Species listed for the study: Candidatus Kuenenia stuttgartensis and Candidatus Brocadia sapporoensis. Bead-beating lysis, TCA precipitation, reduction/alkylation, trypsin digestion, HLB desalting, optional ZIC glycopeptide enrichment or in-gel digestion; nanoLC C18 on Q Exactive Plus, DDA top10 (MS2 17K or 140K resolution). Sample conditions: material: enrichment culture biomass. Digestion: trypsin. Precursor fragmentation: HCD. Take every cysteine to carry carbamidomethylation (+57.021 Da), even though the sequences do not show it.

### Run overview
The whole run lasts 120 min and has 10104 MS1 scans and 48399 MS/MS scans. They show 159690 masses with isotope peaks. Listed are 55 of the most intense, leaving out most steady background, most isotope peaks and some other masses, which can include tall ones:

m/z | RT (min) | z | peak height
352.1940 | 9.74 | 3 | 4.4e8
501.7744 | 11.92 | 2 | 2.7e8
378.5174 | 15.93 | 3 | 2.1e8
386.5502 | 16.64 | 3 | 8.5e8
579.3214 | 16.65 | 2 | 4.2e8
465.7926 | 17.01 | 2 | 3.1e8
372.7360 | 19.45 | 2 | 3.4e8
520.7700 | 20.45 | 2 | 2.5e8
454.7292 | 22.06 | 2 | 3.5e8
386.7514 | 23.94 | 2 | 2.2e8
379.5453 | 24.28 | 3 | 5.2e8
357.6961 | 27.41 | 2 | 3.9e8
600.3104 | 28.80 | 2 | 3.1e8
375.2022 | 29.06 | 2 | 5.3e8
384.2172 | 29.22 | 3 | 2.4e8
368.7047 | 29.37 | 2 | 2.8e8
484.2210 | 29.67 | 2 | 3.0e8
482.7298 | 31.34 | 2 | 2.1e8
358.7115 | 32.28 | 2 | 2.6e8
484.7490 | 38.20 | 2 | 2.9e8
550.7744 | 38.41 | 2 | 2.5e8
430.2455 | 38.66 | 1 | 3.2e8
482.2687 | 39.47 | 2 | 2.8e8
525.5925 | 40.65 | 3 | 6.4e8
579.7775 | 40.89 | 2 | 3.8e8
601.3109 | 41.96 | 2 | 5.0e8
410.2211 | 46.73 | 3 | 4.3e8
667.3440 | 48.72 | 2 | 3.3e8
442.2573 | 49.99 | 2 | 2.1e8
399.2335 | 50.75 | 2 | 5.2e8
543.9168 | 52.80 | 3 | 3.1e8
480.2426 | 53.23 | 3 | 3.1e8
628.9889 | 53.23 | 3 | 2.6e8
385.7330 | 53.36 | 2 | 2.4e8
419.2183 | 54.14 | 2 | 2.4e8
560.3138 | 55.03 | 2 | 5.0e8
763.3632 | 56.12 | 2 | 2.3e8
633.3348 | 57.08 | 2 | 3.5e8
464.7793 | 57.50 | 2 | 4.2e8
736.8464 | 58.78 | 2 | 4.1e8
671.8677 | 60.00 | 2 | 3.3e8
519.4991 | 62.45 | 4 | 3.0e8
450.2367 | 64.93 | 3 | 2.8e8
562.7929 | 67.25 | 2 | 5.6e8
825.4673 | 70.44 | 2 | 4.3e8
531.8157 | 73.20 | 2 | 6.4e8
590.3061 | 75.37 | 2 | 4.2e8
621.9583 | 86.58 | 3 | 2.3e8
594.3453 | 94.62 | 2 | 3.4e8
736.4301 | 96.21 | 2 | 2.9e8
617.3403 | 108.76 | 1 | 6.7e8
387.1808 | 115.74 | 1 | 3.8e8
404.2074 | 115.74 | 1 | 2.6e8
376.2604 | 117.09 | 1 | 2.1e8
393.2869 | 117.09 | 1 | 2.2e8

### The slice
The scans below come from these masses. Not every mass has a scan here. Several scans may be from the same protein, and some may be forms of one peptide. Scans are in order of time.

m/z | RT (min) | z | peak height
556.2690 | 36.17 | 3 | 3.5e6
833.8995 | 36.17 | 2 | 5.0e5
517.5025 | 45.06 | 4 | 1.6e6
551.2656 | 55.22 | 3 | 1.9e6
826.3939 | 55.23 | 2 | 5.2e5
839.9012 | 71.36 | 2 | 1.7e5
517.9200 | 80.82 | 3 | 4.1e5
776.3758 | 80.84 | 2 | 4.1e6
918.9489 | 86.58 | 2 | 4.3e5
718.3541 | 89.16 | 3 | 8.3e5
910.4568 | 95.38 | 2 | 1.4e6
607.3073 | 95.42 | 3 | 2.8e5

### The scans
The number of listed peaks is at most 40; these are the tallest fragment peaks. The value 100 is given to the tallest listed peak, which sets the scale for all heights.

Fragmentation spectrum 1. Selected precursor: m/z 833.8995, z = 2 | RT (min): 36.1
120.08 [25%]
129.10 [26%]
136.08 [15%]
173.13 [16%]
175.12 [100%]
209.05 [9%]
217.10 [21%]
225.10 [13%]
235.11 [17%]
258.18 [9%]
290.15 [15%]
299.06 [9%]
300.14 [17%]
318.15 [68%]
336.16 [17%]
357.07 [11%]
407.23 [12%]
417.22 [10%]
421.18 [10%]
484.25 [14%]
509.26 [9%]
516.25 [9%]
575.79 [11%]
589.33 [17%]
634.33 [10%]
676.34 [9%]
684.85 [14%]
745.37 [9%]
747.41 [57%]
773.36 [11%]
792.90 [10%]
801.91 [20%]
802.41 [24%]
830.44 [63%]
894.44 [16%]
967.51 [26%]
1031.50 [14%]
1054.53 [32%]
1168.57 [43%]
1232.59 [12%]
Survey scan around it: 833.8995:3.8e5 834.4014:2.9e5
Call: FSTVNSHM(ox)GTSLVDR
Match confidence: 99%
Assigned peaks: 120.08 imm(F), 175.12 y1, 217.10 b2-H2O, 225.10 int SH, 235.11 b2, 290.15 y2, 318.15 b3-H2O, 336.16 b3, 417.22 b4-H2O, 484.25 y9-CH4SO++, 516.25 y9++, 589.33 y5, 745.37 a7, 747.41 y7, 773.36 b7, 801.91 parent-CH4SO++, 802.41 parent-CH4SO++ 13C, 830.44 y8-CH4SO, 894.44 y8, 967.51 y9-CH4SO, 1031.50 y9, 1054.53 y10-CH4SO, 1168.57 y11-CH4SO, 1232.59 y11

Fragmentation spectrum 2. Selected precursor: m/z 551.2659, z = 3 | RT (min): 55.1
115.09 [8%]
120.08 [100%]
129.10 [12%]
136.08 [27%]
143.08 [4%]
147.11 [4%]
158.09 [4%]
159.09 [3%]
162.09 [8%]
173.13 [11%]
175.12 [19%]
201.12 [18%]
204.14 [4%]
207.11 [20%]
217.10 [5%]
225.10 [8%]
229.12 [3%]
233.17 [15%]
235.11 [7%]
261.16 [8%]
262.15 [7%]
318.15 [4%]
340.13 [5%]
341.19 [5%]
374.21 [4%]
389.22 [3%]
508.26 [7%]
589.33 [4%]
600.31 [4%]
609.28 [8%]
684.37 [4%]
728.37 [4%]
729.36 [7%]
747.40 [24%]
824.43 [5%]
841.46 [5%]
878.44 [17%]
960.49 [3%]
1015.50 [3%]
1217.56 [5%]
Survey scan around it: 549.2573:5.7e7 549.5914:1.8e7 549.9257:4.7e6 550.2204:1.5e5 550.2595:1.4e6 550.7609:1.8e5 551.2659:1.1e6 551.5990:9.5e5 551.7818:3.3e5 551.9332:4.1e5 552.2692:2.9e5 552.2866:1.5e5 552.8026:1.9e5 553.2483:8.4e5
Relative to scan 1, this peptide measures about 15.01 Da lighter. The peaks in common include scan 1's b2, y1, y5 and y7. Shifted by that mass: that scan's y11 to 1217.56.
Call: FSTVN(deam)SHMGTSLVDR
Match confidence: 98%
Assigned peaks: 120.08 imm(F), 158.09 y1-NH3, 173.13 int TV-CO, 175.12 y1, 201.12 int TV, 207.11 a2, 217.10 b2-H2O, 225.10 int SH, 235.11 b2, 318.15 b3-H2O, 340.13 int N(deam)SH, 389.22 y3, 508.26 y9++, 589.33 y5, 609.28 y11++, 747.40 y7, 878.44 y8, 1015.50 y9, 1217.56 y11

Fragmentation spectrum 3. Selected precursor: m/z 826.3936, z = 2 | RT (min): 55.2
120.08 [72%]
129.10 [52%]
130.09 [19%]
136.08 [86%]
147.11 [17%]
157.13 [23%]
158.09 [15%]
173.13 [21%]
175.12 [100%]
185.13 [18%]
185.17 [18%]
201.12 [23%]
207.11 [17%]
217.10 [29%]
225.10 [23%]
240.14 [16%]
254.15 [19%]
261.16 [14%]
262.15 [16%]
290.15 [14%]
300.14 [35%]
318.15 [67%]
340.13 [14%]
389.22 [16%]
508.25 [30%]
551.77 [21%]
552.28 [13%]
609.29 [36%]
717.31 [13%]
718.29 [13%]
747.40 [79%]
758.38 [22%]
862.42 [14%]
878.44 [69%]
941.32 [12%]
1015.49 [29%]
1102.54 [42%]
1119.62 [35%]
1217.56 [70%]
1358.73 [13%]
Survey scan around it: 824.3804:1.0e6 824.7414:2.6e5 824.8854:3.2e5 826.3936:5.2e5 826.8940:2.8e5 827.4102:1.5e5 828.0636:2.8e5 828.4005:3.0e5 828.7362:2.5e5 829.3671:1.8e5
The same neutral mass as scan 2, in a different charge state and at about the same time. Shared peaks include scan 2's y1, y3, y7, y8, y9, y9++, y11 and y11++.
Call: FSTVN(deam)SHMGTSLVDR
Match confidence: 99%
Assigned peaks: 120.08 imm(F), 158.09 y1-NH3, 173.13 int TV-CO, 175.12 y1, 201.12 int TV, 207.11 a2, 217.10 b2-H2O, 225.10 int SH, 290.15 y2, 318.15 b3-H2O, 340.13 int N(deam)SH, 389.22 y3, 508.25 y9++, 551.77 y10++, 609.29 y11++, 747.40 y7, 878.44 y8, 1015.49 y9, 1102.54 y10, 1217.56 y11

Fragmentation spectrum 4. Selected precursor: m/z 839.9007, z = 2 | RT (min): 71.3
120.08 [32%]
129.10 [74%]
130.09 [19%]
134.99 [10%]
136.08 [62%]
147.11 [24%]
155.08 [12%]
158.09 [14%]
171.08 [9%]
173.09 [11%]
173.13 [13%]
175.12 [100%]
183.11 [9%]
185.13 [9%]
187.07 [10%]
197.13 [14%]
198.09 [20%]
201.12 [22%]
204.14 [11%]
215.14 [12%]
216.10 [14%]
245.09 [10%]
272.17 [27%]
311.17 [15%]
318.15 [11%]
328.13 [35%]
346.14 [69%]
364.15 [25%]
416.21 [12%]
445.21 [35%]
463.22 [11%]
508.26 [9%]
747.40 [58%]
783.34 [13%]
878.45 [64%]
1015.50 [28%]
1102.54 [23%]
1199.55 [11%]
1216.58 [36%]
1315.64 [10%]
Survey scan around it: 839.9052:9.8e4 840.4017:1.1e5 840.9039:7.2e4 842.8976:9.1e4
Compared with scan 2, the neutral mass is about 27.01 Da heavier. Shared peaks include that scan's y1, y7, y8 and y9.
Call: (fo)-FSTVNSHMGTSLVDR
Match confidence: 85%
Other contenders: FS(fo)TVNSHMGTSLVDR (5%)
These differ only in where the modification sits.
Assigned peaks, taking the likeliest candidate: 120.08 imm(F), 158.09 y1-NH3, 173.13 int TV-CO, 175.12 y1, 183.11 int TV-H2O, 201.12 int TV, 245.09 b2-H2O, 346.14 b3-H2O, 364.15 b3, 445.21 b4-H2O, 463.22 b4, 747.40 y7, 783.34 b7-H2O, 878.45 y8, 1015.50 y9, 1102.54 y10, 1199.55 y11-NH3, 1216.58 y11, 1315.64 y12

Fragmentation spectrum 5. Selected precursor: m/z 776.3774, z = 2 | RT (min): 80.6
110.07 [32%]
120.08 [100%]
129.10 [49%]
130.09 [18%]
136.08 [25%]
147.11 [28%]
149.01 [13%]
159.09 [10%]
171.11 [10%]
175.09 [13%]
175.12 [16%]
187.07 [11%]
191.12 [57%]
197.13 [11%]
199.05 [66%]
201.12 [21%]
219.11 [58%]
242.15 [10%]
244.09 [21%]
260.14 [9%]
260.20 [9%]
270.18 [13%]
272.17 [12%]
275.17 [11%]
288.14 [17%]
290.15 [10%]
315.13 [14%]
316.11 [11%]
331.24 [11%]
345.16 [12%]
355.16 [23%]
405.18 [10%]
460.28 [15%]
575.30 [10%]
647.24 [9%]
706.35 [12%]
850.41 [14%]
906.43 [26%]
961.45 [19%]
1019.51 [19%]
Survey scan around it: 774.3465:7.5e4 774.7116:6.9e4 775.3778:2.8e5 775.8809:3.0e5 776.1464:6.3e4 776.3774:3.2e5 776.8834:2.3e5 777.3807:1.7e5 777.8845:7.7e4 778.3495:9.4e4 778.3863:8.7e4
Call: FAADQLEAMDEAIK
Match confidence: 99%
Assigned peaks: 120.08 imm(F), 129.10 y1-H2O, 130.09 y1-NH3, 147.11 y1, 187.07 int AD, 191.12 a2, 219.11 b2, 242.15 int QL, 244.09 int DQ, 260.20 y2, 290.15 b3, 315.13 int ADQ, 316.11 int DEA, 331.24 y3, 405.18 b4, 460.28 y4, 575.30 y5, 706.35 y6, 906.43 y8, 1019.51 y9

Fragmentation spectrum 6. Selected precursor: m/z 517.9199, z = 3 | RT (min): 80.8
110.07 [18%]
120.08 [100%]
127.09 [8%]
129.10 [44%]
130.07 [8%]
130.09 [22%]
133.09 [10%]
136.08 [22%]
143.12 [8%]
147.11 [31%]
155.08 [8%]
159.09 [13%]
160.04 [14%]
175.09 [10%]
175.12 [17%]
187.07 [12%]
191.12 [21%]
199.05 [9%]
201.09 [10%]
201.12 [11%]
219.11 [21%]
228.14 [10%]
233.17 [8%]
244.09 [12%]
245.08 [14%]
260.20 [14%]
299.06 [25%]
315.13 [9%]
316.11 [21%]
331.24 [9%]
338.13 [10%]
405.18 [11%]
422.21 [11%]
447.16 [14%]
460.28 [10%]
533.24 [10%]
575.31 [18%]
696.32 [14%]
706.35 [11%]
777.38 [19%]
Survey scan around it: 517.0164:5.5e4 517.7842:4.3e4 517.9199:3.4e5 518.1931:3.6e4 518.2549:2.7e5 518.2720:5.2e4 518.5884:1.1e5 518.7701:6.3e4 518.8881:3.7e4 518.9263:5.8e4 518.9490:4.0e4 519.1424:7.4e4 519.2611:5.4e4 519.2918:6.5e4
Same neutral mass as scan 5, in a different charge state and at about the same time. Shared peaks include scan 5's b2, b4, y1, y2, y3, y4, y5 and y6.
Call: FAADQLEAMDEAIK
Match confidence: 99%
Assigned peaks: 120.08 imm(F), 129.10 y1-H2O, 130.09 y1-NH3, 147.11 y1, 187.07 int AD, 191.12 a2, 201.09 int EA, 219.11 b2, 244.09 int DQ, 245.08 int DE, 260.20 y2, 315.13 int ADQ, 316.11 int DEA, 331.24 y3, 405.18 b4, 447.16 int EAMD, 460.28 y4, 533.24 b5, 575.31 y5, 706.35 y6, 777.38 y7

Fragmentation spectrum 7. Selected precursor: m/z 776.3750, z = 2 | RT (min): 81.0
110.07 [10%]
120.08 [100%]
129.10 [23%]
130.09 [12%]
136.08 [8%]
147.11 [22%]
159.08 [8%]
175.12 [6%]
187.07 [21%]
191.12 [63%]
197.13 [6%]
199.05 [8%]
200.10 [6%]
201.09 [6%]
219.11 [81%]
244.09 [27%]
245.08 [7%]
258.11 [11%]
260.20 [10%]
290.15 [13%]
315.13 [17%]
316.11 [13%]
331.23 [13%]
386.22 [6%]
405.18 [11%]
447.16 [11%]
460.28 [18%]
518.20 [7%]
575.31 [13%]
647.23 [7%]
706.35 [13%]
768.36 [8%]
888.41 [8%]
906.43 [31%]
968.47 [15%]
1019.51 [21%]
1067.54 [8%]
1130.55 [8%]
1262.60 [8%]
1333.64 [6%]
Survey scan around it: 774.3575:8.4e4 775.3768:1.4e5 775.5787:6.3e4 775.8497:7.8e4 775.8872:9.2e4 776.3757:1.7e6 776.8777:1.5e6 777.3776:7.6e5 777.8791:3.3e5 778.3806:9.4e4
The same neutral mass as scan 6, at another charge and at about the same time. Shared peaks include scan 6's b2, b4, y1, y2, y3, y4, y5 and y6.
Call: FAADQLEAMDEAIK
Match confidence: 99%
Assigned peaks: 120.08 imm(F), 129.10 y1-H2O, 130.09 y1-NH3, 147.11 y1, 159.08 int AD-CO, 187.07 int AD, 191.12 a2, 201.09 int EA, 219.11 b2, 244.09 int DQ, 245.08 int DE, 258.11 int AAD, 260.20 y2, 290.15 b3, 315.13 int ADQ, 316.11 int DEA, 331.23 y3, 405.18 b4, 447.16 int EAMD, 460.28 y4, 575.31 y5, 706.35 y6, 888.41 y8-H2O, 906.43 y8, 1019.51 y9, 1130.55 y10-NH3, 1262.60 y11, 1333.64 y12

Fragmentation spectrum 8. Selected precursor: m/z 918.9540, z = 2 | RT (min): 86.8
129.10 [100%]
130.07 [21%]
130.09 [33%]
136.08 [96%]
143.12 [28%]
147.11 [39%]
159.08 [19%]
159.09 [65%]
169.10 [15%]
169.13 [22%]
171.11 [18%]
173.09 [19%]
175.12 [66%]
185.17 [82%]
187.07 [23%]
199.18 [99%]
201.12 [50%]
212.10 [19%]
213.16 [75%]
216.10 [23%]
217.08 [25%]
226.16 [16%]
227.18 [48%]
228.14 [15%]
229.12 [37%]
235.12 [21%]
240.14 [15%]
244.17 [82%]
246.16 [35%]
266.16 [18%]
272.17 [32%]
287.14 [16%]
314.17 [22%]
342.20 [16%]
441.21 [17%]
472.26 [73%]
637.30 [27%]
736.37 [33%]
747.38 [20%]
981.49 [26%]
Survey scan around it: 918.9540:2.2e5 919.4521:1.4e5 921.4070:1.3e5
Call: IVVDLYNDGM(ox)LDPMPK isolated at M+1
Match confidence: 55%
Assigned peaks: 129.10 y1-H2O, 130.09 y1-NH3, 136.08 imm(Y), 147.11 y1, 185.17 a2, 213.16 b2, 226.16 y2-H2O, 244.17 y2, 314.17 int VVD, 472.26 y4

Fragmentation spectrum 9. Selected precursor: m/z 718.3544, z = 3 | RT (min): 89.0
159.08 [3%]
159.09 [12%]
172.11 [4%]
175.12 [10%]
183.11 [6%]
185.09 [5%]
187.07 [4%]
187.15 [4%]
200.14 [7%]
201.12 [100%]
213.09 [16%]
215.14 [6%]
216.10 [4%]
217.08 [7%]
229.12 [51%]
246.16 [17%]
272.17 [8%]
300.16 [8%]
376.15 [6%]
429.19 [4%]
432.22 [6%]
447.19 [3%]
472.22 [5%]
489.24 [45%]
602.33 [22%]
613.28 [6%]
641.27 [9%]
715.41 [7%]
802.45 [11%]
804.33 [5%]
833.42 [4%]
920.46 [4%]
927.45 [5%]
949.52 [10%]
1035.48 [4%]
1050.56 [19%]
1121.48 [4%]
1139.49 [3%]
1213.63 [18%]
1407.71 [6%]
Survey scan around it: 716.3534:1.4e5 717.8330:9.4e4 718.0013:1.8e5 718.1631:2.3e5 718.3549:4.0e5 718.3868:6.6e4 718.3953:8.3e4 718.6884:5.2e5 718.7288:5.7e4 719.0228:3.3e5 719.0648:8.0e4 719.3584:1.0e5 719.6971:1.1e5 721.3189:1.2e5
Call: DLAPDYAGHYTFSLIGGEGR(me)
Match confidence: 40%
Other contenders: DLAPDYAGHYTFSLIGGE(me)GR (30%); DLAPDYAGHYTFSLLGGEGR(me) (15%)
Assigned peaks, taking the likeliest candidate: 159.08 int GE-CO, 172.11 y1-NH3, 185.09 int PD-CO, 187.07 int GE, 201.12 a2, 213.09 int PD, 229.12 b2, 246.16 y2, 300.16 b3, 376.15 int PDY, 429.19 int YAGH, 432.22 y4, 447.19 int APDY, 472.22 y5-NH3, 489.24 y5, 602.33 y6, 641.27 int PDYAGH, 715.41 y7, 802.45 y8, 927.45 y17++, 949.52 y9, 1050.56 y10, 1213.63 y11, 1407.71 y13

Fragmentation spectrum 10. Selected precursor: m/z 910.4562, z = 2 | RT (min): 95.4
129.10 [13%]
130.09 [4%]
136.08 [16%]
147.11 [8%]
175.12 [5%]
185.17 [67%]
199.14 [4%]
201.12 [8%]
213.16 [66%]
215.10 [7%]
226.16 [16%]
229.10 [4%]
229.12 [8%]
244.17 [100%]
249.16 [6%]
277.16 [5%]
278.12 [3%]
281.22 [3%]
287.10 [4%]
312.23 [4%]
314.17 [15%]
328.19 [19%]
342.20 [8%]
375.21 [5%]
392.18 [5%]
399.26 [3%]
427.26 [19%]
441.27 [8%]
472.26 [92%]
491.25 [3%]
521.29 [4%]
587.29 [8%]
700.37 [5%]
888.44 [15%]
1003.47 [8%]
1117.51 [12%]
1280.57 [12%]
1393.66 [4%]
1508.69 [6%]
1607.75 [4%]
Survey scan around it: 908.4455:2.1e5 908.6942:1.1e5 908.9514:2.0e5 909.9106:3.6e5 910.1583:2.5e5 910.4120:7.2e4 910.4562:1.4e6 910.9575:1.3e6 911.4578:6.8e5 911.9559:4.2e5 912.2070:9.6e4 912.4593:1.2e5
Call: IVVDLYNDGMLDPMPK
Match confidence: 99%
Assigned peaks: 129.10 y1-H2O, 130.09 y1-NH3, 136.08 imm(Y), 147.11 y1, 185.17 a2, 199.14 int VV, 201.12 int DL-CO, 213.16 b2, 215.10 int VD, 226.16 y2-H2O, 229.10 int PM, 229.12 int DL, 244.17 y2, 249.16 int LY-CO, 277.16 int LY, 278.12 int YN, 287.10 int NDG, 312.23 b3, 314.17 int VVD, 328.19 int VDL, 375.21 y3, 392.18 int DLY, 399.26 a4, 427.26 b4, 472.26 y4, 491.25 int VDLY, 587.29 y5, 700.37 y6, 888.44 y8, 1003.47 y9, 1117.51 y10, 1280.57 y11, 1393.66 y12, 1508.69 y13, 1607.75 y14

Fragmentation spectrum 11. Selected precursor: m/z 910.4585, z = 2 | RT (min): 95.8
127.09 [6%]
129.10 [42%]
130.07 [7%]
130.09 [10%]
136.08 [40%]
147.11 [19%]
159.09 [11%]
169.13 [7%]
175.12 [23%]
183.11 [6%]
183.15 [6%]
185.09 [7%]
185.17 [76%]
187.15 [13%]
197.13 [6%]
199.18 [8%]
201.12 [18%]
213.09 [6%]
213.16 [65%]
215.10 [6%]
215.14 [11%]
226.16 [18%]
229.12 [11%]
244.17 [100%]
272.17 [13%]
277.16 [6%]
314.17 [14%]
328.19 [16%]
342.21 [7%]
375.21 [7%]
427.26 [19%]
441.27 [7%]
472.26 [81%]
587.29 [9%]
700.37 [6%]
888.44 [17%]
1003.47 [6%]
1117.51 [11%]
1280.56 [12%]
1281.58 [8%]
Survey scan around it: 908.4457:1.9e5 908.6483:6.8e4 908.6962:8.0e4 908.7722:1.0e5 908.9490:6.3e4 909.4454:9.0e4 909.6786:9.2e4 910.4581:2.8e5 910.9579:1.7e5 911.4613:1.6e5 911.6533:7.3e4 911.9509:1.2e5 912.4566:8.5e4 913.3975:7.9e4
Same precursor as scan 10 and at about the same time. Shared peaks include scan 10's y3, y4, y5, y6, y8, y9, y10 and y11.
Call: IVVDLYNDGMLDPMPK
Match confidence: 99%
Assigned peaks: 129.10 y1-H2O, 130.09 y1-NH3, 136.08 imm(Y), 147.11 y1, 185.09 int DP-CO, 185.17 a2, 201.12 int DL-CO, 213.09 int DP, 213.16 b2, 215.10 int VD, 226.16 y2-H2O, 229.12 int DL, 244.17 y2, 277.16 int LY, 314.17 int VVD, 328.19 int VDL, 375.21 y3, 427.26 b4, 472.26 y4, 587.29 y5, 700.37 y6, 888.44 y8, 1003.47 y9, 1117.51 y10, 1280.56 y11

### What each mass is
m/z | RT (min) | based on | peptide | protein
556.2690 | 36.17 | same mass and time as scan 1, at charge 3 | FSTVNSHM(ox)GTSLVDR | hao
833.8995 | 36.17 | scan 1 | FSTVNSHM(ox)GTSLVDR | hao
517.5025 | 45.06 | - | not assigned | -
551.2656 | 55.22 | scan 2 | FSTVN(deam)SHMGTSLVDR | hao
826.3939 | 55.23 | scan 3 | FSTVN(deam)SHMGTSLVDR | hao
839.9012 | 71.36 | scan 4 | (fo)-FSTVNSHMGTSLVDR (site uncertain) | hao
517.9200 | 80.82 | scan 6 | FAADQLEAMDEAIK | hao
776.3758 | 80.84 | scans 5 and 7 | FAADQLEAMDEAIK | hao
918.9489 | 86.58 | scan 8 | IVVDLYNDGM(ox)LDPMPK isolated at M+1 (uncertain) | hao, if the peptide is right
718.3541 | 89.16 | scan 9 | DLAPDYAGHYTFSLIGGEGR(me) (site uncertain) | hao
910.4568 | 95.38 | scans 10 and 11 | IVVDLYNDGMLDPMPK | hao
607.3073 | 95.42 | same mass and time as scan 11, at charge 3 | IVVDLYNDGMLDPMPK | hao

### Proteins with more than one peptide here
- Scans 1, 2, 3, 4, 5, 6, 7, 9, 10 and 11: 4 peptides of Putative hydroxylamine oxidoreductase hao (hao, Q1Q7J1, Kuenenia stuttgartiensis). These scans cover residues 382-396, 420-433 and 445-480 of its 591 residues. Scan 8 may belong here too.